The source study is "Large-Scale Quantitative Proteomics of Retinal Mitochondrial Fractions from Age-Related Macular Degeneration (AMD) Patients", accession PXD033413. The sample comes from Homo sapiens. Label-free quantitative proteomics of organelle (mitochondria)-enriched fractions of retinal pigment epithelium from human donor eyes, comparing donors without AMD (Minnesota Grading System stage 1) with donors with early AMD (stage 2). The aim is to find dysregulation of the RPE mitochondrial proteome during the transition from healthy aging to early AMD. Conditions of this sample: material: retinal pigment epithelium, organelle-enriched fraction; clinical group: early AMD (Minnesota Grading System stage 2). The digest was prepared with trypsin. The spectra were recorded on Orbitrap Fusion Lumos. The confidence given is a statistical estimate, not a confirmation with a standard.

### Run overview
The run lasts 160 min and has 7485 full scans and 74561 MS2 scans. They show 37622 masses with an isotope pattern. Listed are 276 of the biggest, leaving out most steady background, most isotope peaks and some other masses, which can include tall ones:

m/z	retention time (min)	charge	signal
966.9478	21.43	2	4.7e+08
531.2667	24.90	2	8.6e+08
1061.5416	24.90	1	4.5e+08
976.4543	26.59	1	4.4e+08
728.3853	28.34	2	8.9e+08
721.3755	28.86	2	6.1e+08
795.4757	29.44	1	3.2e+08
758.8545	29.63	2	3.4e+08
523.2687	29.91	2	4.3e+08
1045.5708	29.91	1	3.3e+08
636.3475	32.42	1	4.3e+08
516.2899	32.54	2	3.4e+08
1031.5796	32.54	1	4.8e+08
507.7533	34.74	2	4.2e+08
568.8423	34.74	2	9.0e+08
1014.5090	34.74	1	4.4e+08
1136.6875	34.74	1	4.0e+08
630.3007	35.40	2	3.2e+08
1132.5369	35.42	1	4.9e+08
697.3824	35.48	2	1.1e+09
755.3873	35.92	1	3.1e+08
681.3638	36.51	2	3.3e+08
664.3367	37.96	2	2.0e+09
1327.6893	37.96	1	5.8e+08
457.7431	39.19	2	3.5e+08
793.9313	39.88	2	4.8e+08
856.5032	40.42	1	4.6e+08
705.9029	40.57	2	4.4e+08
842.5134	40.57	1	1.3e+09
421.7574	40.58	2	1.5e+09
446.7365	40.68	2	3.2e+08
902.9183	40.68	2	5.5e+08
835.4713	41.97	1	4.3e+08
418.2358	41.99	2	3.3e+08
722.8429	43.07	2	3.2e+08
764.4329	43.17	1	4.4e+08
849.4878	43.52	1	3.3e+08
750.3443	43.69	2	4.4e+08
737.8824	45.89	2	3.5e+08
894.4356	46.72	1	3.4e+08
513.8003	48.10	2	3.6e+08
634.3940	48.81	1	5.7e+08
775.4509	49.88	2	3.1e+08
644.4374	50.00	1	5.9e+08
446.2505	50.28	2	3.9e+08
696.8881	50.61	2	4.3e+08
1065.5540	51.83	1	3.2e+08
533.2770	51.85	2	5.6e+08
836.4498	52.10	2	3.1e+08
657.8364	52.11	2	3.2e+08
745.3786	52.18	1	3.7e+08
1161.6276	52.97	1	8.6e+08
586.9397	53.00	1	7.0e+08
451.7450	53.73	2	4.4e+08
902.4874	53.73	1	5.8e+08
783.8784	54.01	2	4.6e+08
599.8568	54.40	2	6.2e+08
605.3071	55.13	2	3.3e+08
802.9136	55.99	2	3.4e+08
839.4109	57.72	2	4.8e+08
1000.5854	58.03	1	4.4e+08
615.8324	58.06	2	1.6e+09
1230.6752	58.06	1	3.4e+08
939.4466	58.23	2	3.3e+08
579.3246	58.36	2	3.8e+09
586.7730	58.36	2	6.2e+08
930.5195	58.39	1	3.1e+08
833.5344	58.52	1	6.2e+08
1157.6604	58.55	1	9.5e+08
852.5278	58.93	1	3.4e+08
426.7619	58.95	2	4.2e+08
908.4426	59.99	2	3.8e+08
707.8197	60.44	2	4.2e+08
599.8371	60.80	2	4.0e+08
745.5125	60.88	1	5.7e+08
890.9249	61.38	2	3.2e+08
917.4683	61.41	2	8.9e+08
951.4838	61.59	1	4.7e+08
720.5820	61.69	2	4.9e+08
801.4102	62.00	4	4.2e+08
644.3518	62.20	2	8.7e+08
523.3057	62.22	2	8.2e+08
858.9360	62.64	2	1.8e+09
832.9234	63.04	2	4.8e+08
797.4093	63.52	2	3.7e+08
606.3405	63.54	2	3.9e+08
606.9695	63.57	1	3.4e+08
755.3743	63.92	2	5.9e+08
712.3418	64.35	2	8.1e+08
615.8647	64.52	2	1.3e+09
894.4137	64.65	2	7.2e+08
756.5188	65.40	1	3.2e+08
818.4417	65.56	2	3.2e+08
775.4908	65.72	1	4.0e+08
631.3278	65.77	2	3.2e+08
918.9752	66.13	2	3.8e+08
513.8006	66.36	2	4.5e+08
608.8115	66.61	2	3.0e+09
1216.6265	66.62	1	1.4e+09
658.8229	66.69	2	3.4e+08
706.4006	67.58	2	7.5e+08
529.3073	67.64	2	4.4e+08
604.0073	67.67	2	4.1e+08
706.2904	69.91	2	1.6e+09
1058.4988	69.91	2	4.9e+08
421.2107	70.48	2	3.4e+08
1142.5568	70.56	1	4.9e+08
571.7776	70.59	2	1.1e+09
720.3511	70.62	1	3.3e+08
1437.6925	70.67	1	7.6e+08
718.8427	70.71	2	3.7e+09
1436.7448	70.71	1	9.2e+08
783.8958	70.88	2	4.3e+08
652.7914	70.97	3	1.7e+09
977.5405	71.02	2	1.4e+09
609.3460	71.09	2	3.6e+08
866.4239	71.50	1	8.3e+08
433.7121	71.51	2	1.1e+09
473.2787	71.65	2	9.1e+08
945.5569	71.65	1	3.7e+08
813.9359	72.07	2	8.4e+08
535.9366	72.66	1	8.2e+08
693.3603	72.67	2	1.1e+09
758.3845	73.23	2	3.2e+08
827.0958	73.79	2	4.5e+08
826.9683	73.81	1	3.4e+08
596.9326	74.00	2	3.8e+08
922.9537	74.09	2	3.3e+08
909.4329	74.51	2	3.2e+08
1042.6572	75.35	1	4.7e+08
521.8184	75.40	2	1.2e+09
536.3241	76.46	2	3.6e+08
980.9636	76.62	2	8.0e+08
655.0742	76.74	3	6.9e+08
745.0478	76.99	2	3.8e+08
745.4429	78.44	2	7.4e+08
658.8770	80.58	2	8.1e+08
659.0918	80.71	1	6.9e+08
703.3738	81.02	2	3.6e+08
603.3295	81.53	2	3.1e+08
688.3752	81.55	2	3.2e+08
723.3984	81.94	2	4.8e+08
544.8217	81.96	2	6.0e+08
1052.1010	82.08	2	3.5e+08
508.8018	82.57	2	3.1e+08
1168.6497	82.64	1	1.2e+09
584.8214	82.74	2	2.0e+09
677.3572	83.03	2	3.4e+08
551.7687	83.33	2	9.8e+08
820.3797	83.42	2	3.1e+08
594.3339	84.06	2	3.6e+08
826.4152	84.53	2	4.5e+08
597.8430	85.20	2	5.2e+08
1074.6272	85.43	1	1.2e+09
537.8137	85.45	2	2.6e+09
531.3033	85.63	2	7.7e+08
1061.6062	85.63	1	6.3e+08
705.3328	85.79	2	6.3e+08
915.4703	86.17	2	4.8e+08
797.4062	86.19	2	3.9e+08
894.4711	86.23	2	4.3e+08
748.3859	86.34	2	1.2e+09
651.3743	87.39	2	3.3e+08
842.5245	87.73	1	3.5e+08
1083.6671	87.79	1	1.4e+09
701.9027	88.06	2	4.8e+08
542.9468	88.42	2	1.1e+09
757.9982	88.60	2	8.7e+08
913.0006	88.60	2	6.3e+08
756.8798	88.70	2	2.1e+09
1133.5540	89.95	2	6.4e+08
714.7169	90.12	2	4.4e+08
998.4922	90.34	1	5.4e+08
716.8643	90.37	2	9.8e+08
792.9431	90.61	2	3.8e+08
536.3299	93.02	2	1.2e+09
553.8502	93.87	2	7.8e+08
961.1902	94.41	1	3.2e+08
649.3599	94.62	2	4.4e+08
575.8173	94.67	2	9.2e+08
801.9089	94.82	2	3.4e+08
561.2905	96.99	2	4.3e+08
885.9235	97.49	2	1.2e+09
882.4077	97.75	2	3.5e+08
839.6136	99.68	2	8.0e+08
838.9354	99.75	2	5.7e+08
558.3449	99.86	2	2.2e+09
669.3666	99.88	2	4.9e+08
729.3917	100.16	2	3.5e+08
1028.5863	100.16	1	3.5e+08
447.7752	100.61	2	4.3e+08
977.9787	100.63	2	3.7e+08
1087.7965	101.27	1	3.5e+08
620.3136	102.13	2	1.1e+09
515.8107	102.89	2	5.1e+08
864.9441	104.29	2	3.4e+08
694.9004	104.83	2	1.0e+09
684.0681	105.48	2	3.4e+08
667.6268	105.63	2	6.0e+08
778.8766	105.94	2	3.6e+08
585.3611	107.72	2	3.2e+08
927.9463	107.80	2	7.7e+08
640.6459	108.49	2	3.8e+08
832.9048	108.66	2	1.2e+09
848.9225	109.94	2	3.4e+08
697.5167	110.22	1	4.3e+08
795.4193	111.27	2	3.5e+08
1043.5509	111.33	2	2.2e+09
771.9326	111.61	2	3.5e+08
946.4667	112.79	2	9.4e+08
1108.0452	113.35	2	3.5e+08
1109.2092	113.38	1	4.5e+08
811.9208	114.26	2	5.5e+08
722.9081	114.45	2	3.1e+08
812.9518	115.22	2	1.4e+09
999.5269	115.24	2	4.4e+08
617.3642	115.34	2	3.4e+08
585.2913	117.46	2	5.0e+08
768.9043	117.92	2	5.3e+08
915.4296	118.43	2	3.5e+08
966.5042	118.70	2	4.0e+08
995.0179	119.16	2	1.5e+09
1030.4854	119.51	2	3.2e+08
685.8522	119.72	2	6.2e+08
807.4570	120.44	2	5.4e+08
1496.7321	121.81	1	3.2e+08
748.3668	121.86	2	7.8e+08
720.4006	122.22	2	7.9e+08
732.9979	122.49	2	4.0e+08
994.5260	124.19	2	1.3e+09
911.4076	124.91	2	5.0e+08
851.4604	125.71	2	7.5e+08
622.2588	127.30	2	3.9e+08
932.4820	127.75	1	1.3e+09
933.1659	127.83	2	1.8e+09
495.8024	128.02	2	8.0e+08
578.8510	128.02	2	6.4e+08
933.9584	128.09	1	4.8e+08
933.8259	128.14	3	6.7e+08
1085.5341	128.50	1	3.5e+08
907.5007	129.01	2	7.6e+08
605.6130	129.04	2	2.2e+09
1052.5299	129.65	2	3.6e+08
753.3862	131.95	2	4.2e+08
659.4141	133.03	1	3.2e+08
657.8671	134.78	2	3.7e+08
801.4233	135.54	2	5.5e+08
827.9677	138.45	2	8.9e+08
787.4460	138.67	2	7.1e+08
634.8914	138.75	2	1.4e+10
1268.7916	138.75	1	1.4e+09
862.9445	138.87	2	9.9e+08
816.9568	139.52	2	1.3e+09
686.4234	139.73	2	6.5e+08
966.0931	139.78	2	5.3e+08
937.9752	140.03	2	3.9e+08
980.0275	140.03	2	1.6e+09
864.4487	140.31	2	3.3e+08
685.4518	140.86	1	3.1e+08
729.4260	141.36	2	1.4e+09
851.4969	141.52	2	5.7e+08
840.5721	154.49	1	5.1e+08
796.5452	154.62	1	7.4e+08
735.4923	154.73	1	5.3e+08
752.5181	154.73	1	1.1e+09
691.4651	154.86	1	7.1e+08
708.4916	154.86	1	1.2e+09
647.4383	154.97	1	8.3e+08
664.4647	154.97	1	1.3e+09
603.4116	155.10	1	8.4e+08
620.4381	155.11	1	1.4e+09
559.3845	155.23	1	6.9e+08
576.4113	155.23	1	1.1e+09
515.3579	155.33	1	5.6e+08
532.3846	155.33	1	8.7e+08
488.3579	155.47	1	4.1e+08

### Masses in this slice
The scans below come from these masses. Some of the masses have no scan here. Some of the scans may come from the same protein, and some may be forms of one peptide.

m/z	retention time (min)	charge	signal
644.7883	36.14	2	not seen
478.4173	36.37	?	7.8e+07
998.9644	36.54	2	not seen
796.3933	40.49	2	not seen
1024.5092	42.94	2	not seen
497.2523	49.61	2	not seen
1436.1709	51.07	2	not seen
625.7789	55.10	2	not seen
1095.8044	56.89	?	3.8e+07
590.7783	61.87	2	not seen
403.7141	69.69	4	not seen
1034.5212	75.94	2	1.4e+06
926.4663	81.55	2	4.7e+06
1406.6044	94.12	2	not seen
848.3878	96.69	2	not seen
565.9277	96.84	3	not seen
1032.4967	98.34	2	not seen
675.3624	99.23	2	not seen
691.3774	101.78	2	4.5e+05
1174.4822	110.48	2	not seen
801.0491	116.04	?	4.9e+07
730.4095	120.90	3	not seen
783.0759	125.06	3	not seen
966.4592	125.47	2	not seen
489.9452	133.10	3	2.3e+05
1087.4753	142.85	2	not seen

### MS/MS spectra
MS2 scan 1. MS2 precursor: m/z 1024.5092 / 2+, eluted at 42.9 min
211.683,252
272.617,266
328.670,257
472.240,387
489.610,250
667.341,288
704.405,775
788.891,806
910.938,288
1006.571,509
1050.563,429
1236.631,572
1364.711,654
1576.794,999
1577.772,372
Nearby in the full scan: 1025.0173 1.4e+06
Labelled peaks: y_6 = 704.405 | y_9 = 1050.563 | y_11 = 1236.631 | y_12 = 1364.711 | y_14 = 1576.794 | y_14++ = 788.891 | y_16++ = 910.938 | b_4 = 472.240
First choice: VKEDPDQGESMKPLTFAR (prob. 90%)
Protein: Glycosyltransferase 8 domain-containing protein 1 (GLT8D1, Q68CQ7)

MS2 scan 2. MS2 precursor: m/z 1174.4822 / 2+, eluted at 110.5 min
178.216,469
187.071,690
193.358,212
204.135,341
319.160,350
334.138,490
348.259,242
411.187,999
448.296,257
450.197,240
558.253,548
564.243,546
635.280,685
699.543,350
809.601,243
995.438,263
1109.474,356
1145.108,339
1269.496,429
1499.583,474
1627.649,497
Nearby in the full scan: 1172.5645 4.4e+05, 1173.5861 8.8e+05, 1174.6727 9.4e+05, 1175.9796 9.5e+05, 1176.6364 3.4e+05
Labelled peaks: y_2 = 204.135 | y_3 = 319.160 | y_4 = 450.197 | y_5 = 564.243 | y_6 = 635.280 | y_9 = 995.438 | y_10 = 1109.474 | y_11 = 1269.496 | y_13 = 1499.583 | y_15 = 1627.649 | b_4 = 411.187 | b_5 = 558.253 | int. GE = 187.071 | int. GEF = 334.138
First choice: (pyro)-QIGEFYGATEC(cam)NC(cam)SIANMDGK (prob. 99%)
Protein: Long-chain fatty acid transport protein 1 (SLC27A1, Q6PCB7)

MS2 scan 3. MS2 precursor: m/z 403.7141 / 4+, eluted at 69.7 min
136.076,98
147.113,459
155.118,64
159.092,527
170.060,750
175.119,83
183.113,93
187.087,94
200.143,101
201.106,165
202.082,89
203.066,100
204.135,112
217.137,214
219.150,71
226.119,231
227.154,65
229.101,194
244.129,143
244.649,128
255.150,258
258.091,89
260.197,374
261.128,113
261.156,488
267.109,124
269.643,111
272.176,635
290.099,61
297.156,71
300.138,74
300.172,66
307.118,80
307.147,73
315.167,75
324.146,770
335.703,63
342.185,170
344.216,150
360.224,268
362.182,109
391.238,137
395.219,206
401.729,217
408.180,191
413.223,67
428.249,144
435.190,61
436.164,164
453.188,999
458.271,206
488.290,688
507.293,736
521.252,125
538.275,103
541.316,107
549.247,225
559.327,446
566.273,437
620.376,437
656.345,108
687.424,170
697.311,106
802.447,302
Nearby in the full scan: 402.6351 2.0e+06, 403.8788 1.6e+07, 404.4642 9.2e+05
Labelled peaks: y_1 = 175.119 | y_4 = 488.290 | y_4++ = 244.649 | y_5 = 559.327 | imm W = 159.092
First choice: WAFTPLHEAAQKGR (prob. 60%)
Protein: Poly [ADP-ribose] polymerase tankyrase-1 (TNKS, O95271) (or a close relative), if the peptide is right

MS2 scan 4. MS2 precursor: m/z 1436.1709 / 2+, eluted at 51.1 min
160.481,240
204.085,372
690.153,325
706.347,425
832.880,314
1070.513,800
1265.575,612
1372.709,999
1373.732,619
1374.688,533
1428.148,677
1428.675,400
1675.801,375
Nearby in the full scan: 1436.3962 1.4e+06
Labelled peaks: y_6 = 706.347 | y_24++ = 1265.575 | b_10 = 1070.513
First choice: DLLPSGSRDEPPPASQSTSQDC(cam)SQALK (prob. 60%)
Protein: Transport and Golgi organization protein 1 homolog (MIA3, Q5JRA6), if the peptide is right

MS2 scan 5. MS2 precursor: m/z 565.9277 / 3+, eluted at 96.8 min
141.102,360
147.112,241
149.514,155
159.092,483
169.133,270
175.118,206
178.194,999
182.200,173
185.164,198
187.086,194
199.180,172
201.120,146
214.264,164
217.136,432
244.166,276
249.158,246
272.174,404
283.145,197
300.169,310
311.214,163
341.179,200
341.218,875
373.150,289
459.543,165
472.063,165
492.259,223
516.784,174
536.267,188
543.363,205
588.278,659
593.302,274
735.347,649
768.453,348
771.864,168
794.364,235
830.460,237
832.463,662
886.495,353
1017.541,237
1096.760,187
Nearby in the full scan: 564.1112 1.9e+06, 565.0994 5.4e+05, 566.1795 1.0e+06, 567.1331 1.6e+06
Labelled peaks: y_1 = 147.112 | y_2 = 244.166 | y_3 = 341.218 | y_5 = 588.278 | y_6 = 735.347 | b_5 = 536.267 | a_2 = 249.158
First choice: IYSTAFDYFSC(cam)PPK (prob. 90%)
Protein: Phosphatidylinositol 4-kinase alpha (PI4KA, P42356) (or a close relative)

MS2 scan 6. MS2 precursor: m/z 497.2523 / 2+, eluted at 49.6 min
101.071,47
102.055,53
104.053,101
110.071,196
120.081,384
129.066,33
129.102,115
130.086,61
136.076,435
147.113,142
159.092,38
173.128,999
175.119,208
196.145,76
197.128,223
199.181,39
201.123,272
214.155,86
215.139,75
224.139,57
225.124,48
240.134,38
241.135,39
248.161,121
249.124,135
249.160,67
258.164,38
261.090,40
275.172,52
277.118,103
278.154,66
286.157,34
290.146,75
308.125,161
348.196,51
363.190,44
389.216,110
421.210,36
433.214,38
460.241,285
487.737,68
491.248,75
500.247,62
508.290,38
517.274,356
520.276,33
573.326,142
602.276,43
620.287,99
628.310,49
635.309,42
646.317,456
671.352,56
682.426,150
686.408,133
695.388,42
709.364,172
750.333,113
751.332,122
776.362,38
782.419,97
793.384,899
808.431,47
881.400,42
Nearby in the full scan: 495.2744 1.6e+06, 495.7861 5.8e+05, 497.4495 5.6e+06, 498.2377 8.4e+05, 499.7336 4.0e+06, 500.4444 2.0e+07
Labelled peaks: y_1 = 175.119 | y_2 = 290.146 | y_3 = 389.216 | y_4 = 517.274 | y_5 = 646.317 | y_6 = 793.384 | b_2 = 201.123 | b_3 = 348.196 | y_4-NH3 = 500.247 | y_5-H2O = 628.310 | y_6-NH3 = 776.362 | a_2 = 173.128 | int. FE-CO = 249.124 | int. FE = 277.118 | imm Q = 101.071 | imm E = 102.055 | imm F = 120.081
First choice: SLFEQVDR (prob. 99%)
Protein: Dehydrogenase/reductase SDR family member 1 (DHRS1, Q96LJ7)

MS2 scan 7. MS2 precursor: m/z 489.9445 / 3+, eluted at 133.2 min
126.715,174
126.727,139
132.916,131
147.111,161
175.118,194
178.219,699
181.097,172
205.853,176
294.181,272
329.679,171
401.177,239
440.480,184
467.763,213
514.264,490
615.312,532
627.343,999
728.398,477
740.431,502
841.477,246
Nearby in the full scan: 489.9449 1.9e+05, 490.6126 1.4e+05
Labelled peaks: y_1 = 147.111 | y_2 = 294.181 | y_5 = 615.312 | y_6 = 728.398 | y_7 = 841.477 | b_3 = 401.177 | b_4 = 514.264 | b_5 = 627.343 | b_6 = 740.431
First choice: REDLLIISSFFK (prob. 99%)
Protein: Transport and Golgi organization protein 1 homolog (MIA3, Q5JRA6)

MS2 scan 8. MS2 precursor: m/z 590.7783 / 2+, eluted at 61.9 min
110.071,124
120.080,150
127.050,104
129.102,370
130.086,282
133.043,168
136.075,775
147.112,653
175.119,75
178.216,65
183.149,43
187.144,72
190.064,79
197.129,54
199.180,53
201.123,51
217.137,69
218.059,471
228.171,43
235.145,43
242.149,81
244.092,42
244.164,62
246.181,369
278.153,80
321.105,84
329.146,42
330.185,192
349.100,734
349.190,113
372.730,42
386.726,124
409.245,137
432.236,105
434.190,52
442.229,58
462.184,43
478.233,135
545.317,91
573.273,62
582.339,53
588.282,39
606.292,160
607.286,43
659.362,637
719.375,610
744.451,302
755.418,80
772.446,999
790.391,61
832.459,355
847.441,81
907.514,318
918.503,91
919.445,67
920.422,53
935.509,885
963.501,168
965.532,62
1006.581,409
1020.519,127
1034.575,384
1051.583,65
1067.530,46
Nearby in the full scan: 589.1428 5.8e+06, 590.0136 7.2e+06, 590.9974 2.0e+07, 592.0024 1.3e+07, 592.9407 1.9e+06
Labelled peaks: y_1 = 147.112 | y_2 = 278.153 | y_3 = 349.190 | y_4 = 478.233 | y_5 = 606.292 | y_6 = 719.375 | y_7 = 832.459 | y_8 = 963.501 | y_9 = 1020.519 | b_2 = 218.059 | b_3 = 349.100 | b_4 = 462.184 | y_1-H2O = 129.102 | y_1-NH3 = 130.086 | y_5-H2O = 588.282 | a_1 = 133.043 | a_2 = 190.064 | a_3 = 321.105 | a_4 = 434.190 | int. QEA = 329.146 | int. LQEA = 442.229
First choice: C(cam)GMILQEAMK (prob. 99%)
Protein: Phosphatidylinositol 4-kinase alpha (PI4KA, P42356)
Probably co-isolated: RFQINIYVK (2+, m/z 590.84): y_2 = 246.181 | y_3 = 409.245 | b_3 = 432.236 | b_4 = 545.317 | b_5 = 659.362 | b_6 = 772.446 | b_7 = 935.509 | b_8 = 1034.575

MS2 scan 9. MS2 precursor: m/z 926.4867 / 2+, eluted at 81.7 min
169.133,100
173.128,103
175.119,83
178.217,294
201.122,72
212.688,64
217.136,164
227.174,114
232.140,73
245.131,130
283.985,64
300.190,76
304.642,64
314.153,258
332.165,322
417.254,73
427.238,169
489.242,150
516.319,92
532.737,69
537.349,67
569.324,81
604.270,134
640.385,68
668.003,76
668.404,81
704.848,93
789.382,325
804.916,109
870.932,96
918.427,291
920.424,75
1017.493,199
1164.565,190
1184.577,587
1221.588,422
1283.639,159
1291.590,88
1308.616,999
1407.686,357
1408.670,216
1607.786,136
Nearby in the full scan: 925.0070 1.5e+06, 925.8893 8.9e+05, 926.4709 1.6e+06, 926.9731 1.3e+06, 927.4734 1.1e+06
Labelled peaks: y_12 = 1184.577 | y_13 = 1283.639 | b_2 = 227.174 | b_5 = 569.324 | b_6 = 668.404 | y_16-H2O = 1607.786
First choice: LLDQVVPPAGDDEVTVGK (prob. 60%)
Protein: Voltage-dependent L-type calcium channel subunit alpha-1C (CACNA1C, Q13936) (or a close relative), if the peptide is right
Probably co-isolated: LMSLVSGFVEGKDEQGR (2+, m/z 926.46): y_1 = 175.119 | y_2 = 232.140 | b_2 = 245.131 | b_3 = 332.165 | y_4 = 489.242 | y_5 = 604.270 | y_7 = 789.382 | y_8 = 918.427 | y_9 = 1017.493 | y_10 = 1164.565 | y_11 = 1221.588 | y_12 = 1308.616 | y_13 = 1407.686

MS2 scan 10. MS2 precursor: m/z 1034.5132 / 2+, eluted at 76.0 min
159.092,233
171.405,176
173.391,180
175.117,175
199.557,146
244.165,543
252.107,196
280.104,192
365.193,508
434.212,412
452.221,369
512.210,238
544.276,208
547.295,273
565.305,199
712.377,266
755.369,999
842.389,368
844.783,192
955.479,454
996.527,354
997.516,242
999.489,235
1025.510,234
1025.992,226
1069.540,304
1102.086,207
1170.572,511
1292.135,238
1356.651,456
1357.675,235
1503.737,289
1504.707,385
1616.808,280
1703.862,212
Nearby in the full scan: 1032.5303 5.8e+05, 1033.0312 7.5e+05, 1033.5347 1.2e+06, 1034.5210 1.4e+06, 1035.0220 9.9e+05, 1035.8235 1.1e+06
Labelled peaks: y_2 = 244.165 | y_6 = 544.276 | y_8 = 755.369 | y_9 = 842.389 | y_10 = 955.479 | y_11 = 1069.540 | y_12 = 1170.572 | y_13 = 1356.651 | y_14 = 1503.737 | y_15 = 1616.808 | y_16 = 1703.862 | b_3 = 365.193 | b_4 = 452.221 | b_5 = 565.305 | b_6 = 712.377 | b_8 = 999.489 | b_4-H2O = 434.212 | b_5-H2O = 547.295 | prec-H2O++ = 1025.510 | prec-NH3++ = 1025.992 | int. NH = 252.107 | int. PNGGGE = 512.210 | imm W = 159.092
First choice: INHSIFWTNLSPNGGGEPK (prob. 99%)
Protein: Superoxide dismutase [Mn], mitochondrial (SOD2, P04179)

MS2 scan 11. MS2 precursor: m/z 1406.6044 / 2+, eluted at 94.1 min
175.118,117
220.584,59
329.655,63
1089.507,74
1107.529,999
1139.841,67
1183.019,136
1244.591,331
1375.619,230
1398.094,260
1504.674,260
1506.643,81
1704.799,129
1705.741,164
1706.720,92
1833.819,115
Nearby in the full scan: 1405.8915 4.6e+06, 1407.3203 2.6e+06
Labelled peaks: y_1 = 175.118 | y_9 = 1107.529 | y_10 = 1244.591 | y_11 = 1375.619 | y_12 = 1504.674 | y_14 = 1704.799 | y_15 = 1833.819 | y_9-H2O = 1089.507 | prec-NH3++ = 1398.094
First choice: EFGDTGEGWETVEMHPAYTEEELR (prob. 90%)
Protein: Nucleobindin-1 (NUCB1, Q02818)

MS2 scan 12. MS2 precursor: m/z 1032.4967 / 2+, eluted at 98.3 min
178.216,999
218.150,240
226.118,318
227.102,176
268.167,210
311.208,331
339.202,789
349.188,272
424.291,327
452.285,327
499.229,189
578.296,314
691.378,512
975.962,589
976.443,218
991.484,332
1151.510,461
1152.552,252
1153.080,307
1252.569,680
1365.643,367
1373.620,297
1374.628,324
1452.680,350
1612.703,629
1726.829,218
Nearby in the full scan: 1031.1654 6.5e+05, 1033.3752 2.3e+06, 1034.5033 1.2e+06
Labelled peaks: y_2 = 218.150 | y_3 = 349.188 | y_6 = 578.296 | y_7 = 691.378 | y_11 = 991.484 | y_12 = 1151.510 | y_13 = 1252.569 | y_14 = 1365.643 | y_15 = 1452.680 | y_16 = 1612.703 | y_20++ = 975.962 | b_3 = 268.167 | b_4 = 339.202 | b_5 = 452.285 | b_14 = 1373.620 | a_4 = 311.208 | a_5 = 424.291 | int. PGA = 226.118 | int. PGAIC(cam) = 499.229 | b_14 13C = 1374.628
First choice: LPGAIC(cam)SLTC(cam)GGADIGTAMAK (prob. 99%)
Protein: Alpha-aminoadipic semialdehyde dehydrogenase (ALDH7A1, P49419)

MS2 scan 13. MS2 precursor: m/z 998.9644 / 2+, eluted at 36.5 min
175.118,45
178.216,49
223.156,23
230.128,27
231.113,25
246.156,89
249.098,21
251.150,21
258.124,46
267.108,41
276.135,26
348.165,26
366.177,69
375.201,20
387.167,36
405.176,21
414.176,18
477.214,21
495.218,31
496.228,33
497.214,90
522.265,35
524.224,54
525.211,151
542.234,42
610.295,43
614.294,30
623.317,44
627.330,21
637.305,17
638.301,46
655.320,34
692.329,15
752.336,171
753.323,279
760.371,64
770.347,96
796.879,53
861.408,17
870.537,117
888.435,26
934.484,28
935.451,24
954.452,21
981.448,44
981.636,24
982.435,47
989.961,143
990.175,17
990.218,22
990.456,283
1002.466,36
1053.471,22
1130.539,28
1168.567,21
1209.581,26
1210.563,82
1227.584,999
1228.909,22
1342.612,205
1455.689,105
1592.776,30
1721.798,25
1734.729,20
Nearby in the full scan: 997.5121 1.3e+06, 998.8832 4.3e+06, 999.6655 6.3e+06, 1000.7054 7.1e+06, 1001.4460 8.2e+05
Labelled peaks: y_1 = 175.118 | y_2 = 246.156 | y_3 = 375.201 | y_4 = 522.265 | y_5 = 623.317 | y_6 = 760.371 | y_7 = 888.435 | y_8 = 1002.466 | y_9 = 1130.539 | y_10 = 1227.584 | y_10++ = 614.294 | y_11 = 1342.612 | y_12 = 1455.689 | y_13 = 1592.776 | y_13++ = 796.879 | y_14 = 1721.798 | y_14++ = 861.408 | b_2 = 276.135 | b_3 = 405.176 | b_4 = 542.234 | b_5 = 655.320 | b_6 = 770.347 | y_10-H2O = 1209.581 | y_10-NH3 = 1210.563 | b_2-H2O = 258.124 | b_3-H2O = 387.167 | b_4-H2O = 524.224 | b_4-NH3 = 525.211 | b_5-H2O = 637.305 | b_5-NH3 = 638.301 | b_6-H2O = 752.336 | b_6-NH3 = 753.323 | b_14-NH3 = 1734.729 | prec-H2O++ = 989.961 | prec-NH3++ = 990.456 | int. HL-CO = 223.156 | int. EH-H2O = 249.098 | int. HL = 251.150 | int. EH = 267.108 | int. HLD = 366.177 | int. FEH = 414.176 | int. EHLD = 495.218
First choice: QFEHLDPQNQHTFEAR (prob. 99%)
Protein: Nucleobindin-1 (NUCB1, Q02818)

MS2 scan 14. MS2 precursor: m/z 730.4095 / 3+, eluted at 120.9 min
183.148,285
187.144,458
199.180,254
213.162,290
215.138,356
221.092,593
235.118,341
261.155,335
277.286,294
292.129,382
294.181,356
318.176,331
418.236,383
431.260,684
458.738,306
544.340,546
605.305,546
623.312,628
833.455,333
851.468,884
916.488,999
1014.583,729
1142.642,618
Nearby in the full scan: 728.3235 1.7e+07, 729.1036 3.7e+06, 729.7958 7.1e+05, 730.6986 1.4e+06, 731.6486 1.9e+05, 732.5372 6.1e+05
Labelled peaks: y_2 = 261.155 | y_3 = 318.176 | y_4 = 431.260 | y_5 = 544.340 | y_9 = 1014.583 | y_10 = 1142.642 | b_2 = 235.118 | b_6 = 623.312 | b_8 = 833.455 | b_6-H2O = 605.305 | b_9-H2O = 916.488 | int. LT-CO = 187.144 | int. LT = 215.138
First choice: PHISSTPLTIQDELLILGNK (prob. 90%)
Protein: PH domain leucine-rich repeat-containing protein phosphatase 2 (PHLPP2, Q6ZVD8)

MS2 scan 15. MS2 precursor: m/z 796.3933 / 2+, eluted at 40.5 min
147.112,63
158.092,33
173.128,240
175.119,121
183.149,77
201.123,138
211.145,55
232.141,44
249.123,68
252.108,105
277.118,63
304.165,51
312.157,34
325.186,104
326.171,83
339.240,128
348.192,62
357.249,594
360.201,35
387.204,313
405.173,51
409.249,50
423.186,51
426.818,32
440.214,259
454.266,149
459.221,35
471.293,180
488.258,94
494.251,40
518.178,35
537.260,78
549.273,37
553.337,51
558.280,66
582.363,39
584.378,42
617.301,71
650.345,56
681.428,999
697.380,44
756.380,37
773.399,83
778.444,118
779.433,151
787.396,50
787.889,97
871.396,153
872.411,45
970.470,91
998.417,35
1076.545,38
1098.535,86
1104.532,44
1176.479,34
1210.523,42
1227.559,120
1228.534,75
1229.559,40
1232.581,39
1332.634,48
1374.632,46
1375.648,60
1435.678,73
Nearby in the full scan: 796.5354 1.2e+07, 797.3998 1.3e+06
Relative to scan 6, this peptide measures about 598.28 Da heavier. Recurring here: that scan's b_2, b_3 and y_1.
Labelled peaks: y_1 = 175.119 | y_2 = 232.141 | y_3 = 360.201 | y_4 = 488.258 | y_5 = 617.301 | y_6 = 773.399 | y_6++ = 387.204 | y_8++ = 494.251 | y_9++ = 558.280 | b_2 = 201.123 | b_3 = 348.192 | b_9 = 1104.532 | b_10 = 1232.581 | y_1-NH3 = 158.092 | y_6-NH3 = 756.380 | y_7-NH3 = 871.396 | y_8-NH3 = 970.470 | y_9-NH3 = 1098.535 | y_9-H2O++ = 549.273 | y_11-NH3 = 1374.632 | b_4-H2O = 459.221 | a_2 = 173.128 | prec-H2O++ = 787.396 | prec-NH3++ = 787.889
First choice: SLFEQVDREQQGR (prob. 99%)
Protein: Dehydrogenase/reductase SDR family member 1 (DHRS1, Q96LJ7)

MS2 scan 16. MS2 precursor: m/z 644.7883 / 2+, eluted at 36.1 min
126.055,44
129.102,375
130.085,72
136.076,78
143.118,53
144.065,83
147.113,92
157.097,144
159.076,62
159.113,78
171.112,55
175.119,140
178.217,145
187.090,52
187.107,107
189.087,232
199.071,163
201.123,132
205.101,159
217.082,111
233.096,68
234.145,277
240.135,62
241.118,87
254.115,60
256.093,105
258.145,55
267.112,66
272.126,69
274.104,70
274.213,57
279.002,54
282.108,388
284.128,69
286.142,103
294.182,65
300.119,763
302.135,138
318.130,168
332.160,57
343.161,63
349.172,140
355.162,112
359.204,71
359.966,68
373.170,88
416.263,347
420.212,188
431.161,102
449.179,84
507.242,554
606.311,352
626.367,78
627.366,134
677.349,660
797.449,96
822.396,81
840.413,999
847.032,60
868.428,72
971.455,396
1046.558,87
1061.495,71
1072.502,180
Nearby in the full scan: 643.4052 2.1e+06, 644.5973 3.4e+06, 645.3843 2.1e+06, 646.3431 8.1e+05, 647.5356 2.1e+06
Labelled peaks: y_1 = 147.113 | y_2 = 234.145 | y_3 = 349.172 | y_4 = 420.212 | y_5 = 507.242 | y_6 = 606.311 | y_7 = 677.349 | y_8 = 840.413 | y_9 = 971.455 | y_10 = 1072.502 | b_2 = 217.082 | b_3 = 318.130 | y_1-H2O = 129.102 | y_1-NH3 = 130.085 | y_8-H2O = 822.396 | b_2-H2O = 199.071 | b_3-H2O = 300.119 | b_4-H2O = 431.161 | a_2 = 189.087 | int. AV-CO = 143.118 | int. SA = 159.076 | int. VS-CO = 159.113 | int. AV = 171.112 | int. VS = 187.107 | int. TM-CO = 205.101 | int. TM = 233.096 | int. AVS-H2O = 240.135 | int. SAD-H2O = 256.093 | int. AVS = 258.145 | int. SAD = 274.104 | int. VSAD = 373.170 | imm Y = 136.076
First choice: DTTMYAVSADSK (prob. 99%)
Protein: Mitochondrial-processing peptidase subunit alpha (PMPCA, Q10713)

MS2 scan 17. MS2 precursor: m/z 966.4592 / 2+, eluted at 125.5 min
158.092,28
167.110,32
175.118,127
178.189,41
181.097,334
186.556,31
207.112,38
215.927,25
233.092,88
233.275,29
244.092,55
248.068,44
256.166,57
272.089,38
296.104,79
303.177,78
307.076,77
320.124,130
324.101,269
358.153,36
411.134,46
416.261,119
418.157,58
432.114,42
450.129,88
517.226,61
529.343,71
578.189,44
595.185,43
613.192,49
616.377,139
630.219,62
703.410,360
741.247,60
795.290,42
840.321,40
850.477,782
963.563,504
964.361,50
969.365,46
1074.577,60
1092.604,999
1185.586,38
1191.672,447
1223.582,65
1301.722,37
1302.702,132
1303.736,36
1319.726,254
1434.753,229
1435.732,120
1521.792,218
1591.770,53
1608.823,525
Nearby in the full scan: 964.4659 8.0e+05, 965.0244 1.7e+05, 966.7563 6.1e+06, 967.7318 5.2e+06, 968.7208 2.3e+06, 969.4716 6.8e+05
Labelled peaks: y_1 = 175.118 | y_2 = 303.177 | y_3 = 416.261 | y_4 = 529.343 | y_5 = 616.377 | y_6 = 703.410 | y_7 = 850.477 | y_8 = 963.563 | y_9 = 1092.604 | y_10 = 1191.672 | y_11 = 1319.726 | y_12 = 1434.753 | y_13 = 1521.792 | y_14 = 1608.823 | b_2 = 324.101 | b_3 = 411.134 | b_5 = 613.192 | b_6 = 741.247 | b_7 = 840.321 | b_8 = 969.365 | y_1-NH3 = 158.092 | y_11-H2O = 1301.722 | y_11-NH3 = 1302.702 | b_5-H2O = 595.185 | a_2 = 296.104 | int. DQ = 244.092 | int. C(cam)S = 248.068 | int. SSDQ = 418.157 | int. C(cam)SSD = 450.129
First choice: YC(cam)SSDQVEIFSSLLQR (prob. 99%)
Protein: Phosphatidylinositol 4-kinase alpha (PI4KA, P42356) (or a close relative)

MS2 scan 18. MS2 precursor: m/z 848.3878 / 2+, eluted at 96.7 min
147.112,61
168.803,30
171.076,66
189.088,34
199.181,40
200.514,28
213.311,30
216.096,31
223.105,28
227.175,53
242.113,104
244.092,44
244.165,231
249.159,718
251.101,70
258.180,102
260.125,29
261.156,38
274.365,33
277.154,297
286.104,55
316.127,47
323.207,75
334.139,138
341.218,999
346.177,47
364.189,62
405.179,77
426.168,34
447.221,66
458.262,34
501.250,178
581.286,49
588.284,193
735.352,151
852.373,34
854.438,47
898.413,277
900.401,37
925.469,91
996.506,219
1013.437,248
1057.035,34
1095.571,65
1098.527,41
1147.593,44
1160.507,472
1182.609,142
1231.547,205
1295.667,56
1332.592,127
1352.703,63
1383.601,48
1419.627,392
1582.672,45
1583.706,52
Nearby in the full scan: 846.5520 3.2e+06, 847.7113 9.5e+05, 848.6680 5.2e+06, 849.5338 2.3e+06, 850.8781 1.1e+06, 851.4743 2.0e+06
The same neutral mass as scan 5, at another charge and at about the same time. Shared peaks include scan 5's y_1, y_2, y_3, y_5 and y_6.
Labelled peaks: y_1 = 147.112 | y_2 = 244.165 | y_3 = 341.218 | y_4 = 501.250 | y_5 = 588.284 | y_6 = 735.352 | y_7 = 898.413 | y_8 = 1013.437 | y_9 = 1160.507 | y_10 = 1231.547 | y_11 = 1332.592 | y_12 = 1419.627 | y_13 = 1582.672 | b_2 = 277.154 | b_3 = 364.189 | y_3-H2O = 323.207 | b_3-H2O = 346.177 | b_4-H2O = 447.221 | a_2 = 249.159 | int. ST-H2O = 171.076 | int. ST = 189.088 | int. YS-CO = 223.105 | int. STA-H2O = 242.113 | int. YS = 251.101 | int. STA = 260.125 | int. AFD = 334.139 | int. FDY = 426.168
First choice: IYSTAFDYFSC(cam)PPK (prob. 99%)
Protein: Phosphatidylinositol 4-kinase alpha (PI4KA, P42356) (or a close relative)

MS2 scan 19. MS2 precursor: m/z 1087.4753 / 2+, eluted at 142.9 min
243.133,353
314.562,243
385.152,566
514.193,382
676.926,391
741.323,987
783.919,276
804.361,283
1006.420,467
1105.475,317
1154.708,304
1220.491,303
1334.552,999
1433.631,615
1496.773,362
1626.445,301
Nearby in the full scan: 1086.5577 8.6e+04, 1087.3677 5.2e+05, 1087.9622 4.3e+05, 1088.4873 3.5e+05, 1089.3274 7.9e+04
Labelled peaks: y_6 = 804.361 | y_8 = 1006.420 | y_9 = 1105.475 | y_11 = 1334.552 | y_12 = 1433.631 | b_4 = 385.152 | b_5 = 514.193 | b_7 = 741.323 | int. LE = 243.133
First choice: C(pyrocam)GALENLVNDVSDEAWNER (prob. 35%)
Protein: Leucine-rich repeat-containing protein 1 (LRRC1, Q9BTT6), if the peptide is right

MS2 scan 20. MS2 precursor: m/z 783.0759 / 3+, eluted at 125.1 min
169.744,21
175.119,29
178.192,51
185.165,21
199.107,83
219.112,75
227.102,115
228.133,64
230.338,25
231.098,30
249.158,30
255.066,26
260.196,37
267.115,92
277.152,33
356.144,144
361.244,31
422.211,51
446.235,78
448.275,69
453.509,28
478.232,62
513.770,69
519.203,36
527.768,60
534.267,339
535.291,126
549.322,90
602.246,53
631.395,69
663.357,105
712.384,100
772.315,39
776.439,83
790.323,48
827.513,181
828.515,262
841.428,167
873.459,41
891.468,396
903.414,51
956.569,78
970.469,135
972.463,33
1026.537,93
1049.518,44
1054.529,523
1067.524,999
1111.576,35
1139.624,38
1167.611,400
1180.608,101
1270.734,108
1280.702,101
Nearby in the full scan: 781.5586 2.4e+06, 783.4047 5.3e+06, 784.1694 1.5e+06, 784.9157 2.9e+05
Labelled peaks: y_2 = 260.196 | y_3 = 361.244 | y_4 = 448.275 | y_5 = 549.322 | y_6 = 712.384 | y_7 = 841.428 | y_8 = 970.469 | y_9 = 1067.524 | y_9++ = 534.267 | y_10 = 1180.608 | b_4 = 422.211 | b_7 = 663.357 | b_8 = 776.439 | b_9 = 891.468 | b_9++ = 446.235 | b_10 = 1054.529 | b_10++ = 527.768 | b_11 = 1167.611 | b_12 = 1280.702 | y_9-H2O = 1049.518 | b_9-H2O = 873.459 | a_10 = 1026.537 | a_11 = 1139.624 | int. PE-CO = 199.107 | int. PE = 227.102 | int. YL-CO = 249.158 | int. YL = 277.152 | int. PEE = 356.144 | int. PEEY = 519.203
First choice: VGQHLGALDYLLPEEYTSTLK (prob. 99%)
Protein: AarF domain-containing protein kinase 1 (ADCK1, Q86TW2)

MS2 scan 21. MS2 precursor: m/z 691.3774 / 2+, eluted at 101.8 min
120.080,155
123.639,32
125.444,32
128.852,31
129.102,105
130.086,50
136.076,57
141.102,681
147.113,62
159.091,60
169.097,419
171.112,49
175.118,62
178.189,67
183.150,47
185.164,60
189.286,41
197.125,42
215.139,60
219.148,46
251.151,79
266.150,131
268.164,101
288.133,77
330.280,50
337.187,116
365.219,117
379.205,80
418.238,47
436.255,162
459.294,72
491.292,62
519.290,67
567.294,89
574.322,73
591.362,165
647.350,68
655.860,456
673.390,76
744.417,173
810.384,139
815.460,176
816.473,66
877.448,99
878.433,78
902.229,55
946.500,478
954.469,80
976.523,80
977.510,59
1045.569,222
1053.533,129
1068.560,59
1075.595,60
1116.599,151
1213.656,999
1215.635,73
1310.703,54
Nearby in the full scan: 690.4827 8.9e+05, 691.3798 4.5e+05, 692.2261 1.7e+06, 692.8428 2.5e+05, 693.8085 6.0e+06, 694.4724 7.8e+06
Labelled peaks: y_1 = 147.113 | y_4 = 459.294 | y_5 = 574.322 | y_6 = 673.390 | y_7 = 744.417 | y_8 = 815.460 | y_9 = 946.500 | y_10 = 1045.569 | y_11 = 1116.599 | y_12 = 1213.656 | y_13 = 1310.703 | y_13++ = 655.860 | b_2 = 169.097 | b_3 = 266.150 | b_4 = 337.187 | b_5 = 436.255 | b_6 = 567.294 | y_1-H2O = 129.102 | y_1-NH3 = 130.086 | y_13-NH3++ = 647.350 | b_5-H2O = 418.238 | a_2 = 141.102 | int. AV = 171.112 | int. PAV = 268.164 | int. PPAV = 365.219
First choice: APPAVMAAVDQALK (prob. 99%)
Protein: Peroxisomal 2,4-dienoyl-CoA reductase [(3E)-enoyl-CoA-producing] (DECR2, Q9NUI1)

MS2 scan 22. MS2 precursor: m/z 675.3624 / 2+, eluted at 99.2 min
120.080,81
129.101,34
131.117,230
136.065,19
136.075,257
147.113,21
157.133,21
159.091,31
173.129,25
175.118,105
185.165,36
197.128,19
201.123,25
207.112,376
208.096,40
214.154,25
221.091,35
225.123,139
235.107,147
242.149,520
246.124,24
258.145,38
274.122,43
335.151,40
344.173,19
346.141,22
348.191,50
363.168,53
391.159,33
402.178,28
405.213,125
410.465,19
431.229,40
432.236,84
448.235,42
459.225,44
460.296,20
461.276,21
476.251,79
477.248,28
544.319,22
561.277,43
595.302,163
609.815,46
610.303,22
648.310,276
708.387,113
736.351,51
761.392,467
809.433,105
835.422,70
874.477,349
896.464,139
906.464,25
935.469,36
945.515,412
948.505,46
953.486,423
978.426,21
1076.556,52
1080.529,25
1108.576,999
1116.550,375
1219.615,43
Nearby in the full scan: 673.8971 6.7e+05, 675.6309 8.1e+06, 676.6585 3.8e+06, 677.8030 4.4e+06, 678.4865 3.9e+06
Labelled peaks: y_1 = 175.118 | y_3 = 432.236 | y_4 = 561.277 | y_5 = 648.310 | y_6 = 761.392 | y_7 = 874.477 | y_8 = 945.515 | y_9 = 1108.576 | b_2 = 242.149 | b_3 = 405.213 | b_4 = 476.251 | y_2-NH3 = 344.173 | y_10-NH3 = 1219.615 | y_10-H2O++ = 609.815 | y_10-NH3++ = 610.303 | b_2-NH3 = 225.123 | b_4-NH3 = 459.225 | a_2 = 214.154 | int. IS-CO = 173.129 | int. IS = 201.123 | int. YAI = 348.191 | int. QYA = 363.168 | int. YAII = 461.276 | imm Y = 136.075 | imm W = 159.091
First choice: LQYAIISEAWR (prob. 99%)
Protein: Lambda-crystallin homolog (CRYL1, Q9Y2S2)
Probably co-isolated: SFYGSTLFLC(cam)R (2+, m/z 675.83): b_2 = 235.107 | y_2 = 335.151 | y_3 = 448.235 | y_4 = 595.302 | y_5 = 708.387 | y_6 = 809.433 | y_7 = 896.464 | y_8 = 953.486 | y_9 = 1116.550

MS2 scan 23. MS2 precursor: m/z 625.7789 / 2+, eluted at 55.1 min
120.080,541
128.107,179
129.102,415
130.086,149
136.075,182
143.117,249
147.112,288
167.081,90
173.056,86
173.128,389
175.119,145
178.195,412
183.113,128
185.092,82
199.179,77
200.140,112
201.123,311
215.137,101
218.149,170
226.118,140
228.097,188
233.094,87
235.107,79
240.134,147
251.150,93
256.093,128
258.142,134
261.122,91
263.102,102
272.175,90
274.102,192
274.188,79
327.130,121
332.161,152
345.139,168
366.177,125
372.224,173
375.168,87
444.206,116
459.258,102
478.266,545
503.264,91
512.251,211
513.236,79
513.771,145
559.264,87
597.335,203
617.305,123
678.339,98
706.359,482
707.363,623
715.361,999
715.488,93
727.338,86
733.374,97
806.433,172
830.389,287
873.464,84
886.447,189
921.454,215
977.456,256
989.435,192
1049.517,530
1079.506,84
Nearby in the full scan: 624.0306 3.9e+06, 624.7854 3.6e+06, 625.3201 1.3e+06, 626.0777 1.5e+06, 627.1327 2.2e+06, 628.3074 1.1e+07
Labelled peaks: y_1 = 147.112 | y_6 = 715.361 | y_7 = 830.389 | y_8 = 977.456 | b_2 = 173.056 | b_3 = 274.102 | y_1-H2O = 129.102 | y_1-NH3 = 130.086 | y_2-H2O = 258.142 | y_10-H2O++ = 559.264 | b_3-H2O = 256.093 | int. PDN = 327.130 | imm F = 120.080
First choice: DGTFDPDNLEK (prob. 99%)
Protein: Large ribosomal subunit protein mL41 (MRPL41, Q8IXM3)

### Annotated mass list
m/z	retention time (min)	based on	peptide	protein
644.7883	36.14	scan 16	DTTMYAVSADSK	PMPCA
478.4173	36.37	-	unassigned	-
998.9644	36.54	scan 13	QFEHLDPQNQHTFEAR	NUCB1
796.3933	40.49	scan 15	SLFEQVDREQQGR	DHRS1
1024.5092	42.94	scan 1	VKEDPDQGESMKPLTFAR	GLT8D1
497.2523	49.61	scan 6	SLFEQVDR	DHRS1
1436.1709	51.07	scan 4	DLLPSGSRDEPPPASQSTSQDC(cam)SQALK (uncertain)	MIA3, if the peptide is right
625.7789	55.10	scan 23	DGTFDPDNLEK	MRPL41
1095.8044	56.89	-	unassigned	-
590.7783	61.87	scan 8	C(cam)GMILQEAMK	PI4KA
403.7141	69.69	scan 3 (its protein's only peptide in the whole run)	WAFTPLHEAAQKGR (uncertain)	TNKS (or a close relative), if the peptide is right (rests on one peptide)
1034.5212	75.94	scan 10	INHSIFWTNLSPNGGGEPK	SOD2
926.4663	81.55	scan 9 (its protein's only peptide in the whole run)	LLDQVVPPAGDDEVTVGK (uncertain)	CACNA1C (or a close relative), if the peptide is right (rests on one peptide)
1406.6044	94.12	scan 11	EFGDTGEGWETVEMHPAYTEEELR	NUCB1
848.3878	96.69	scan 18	IYSTAFDYFSC(cam)PPK	PI4KA (or a close relative)
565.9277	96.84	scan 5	IYSTAFDYFSC(cam)PPK	PI4KA (or a close relative)
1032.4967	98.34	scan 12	LPGAIC(cam)SLTC(cam)GGADIGTAMAK	ALDH7A1
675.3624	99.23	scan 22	LQYAIISEAWR	CRYL1
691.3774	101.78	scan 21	APPAVMAAVDQALK	DECR2
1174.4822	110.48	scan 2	(pyro)-QIGEFYGATEC(cam)NC(cam)SIANMDGK	SLC27A1
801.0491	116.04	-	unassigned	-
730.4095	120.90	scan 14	PHISSTPLTIQDELLILGNK	PHLPP2
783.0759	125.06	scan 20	VGQHLGALDYLLPEEYTSTLK	ADCK1
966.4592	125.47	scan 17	YC(cam)SSDQVEIFSSLLQR	PI4KA (or a close relative)
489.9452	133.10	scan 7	REDLLIISSFFK	MIA3
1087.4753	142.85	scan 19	C(pyrocam)GALENLVNDVSDEAWNER (only a guess)	LRRC1, if the peptide is right

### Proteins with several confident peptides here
- Scans 5, 8, 17 and 18: 3 peptides of Phosphatidylinositol 4-kinase alpha (PI4KA, P42356). These scans cover residues 1061-1070, 1311-1326 and 1378-1391 of its 2102 residues. 2 of the peptides could also come from a close relative.
- Scans 6 and 15: 2 peptides of Dehydrogenase/reductase SDR family member 1 (DHRS1, Q96LJ7). These scans cover residues 73-85 of its 313 residues.
- Scans 11 and 13: 2 peptides of Nucleobindin-1 (NUCB1, Q02818). These scans cover residues 137-152 and 325-348 of its 461 residues.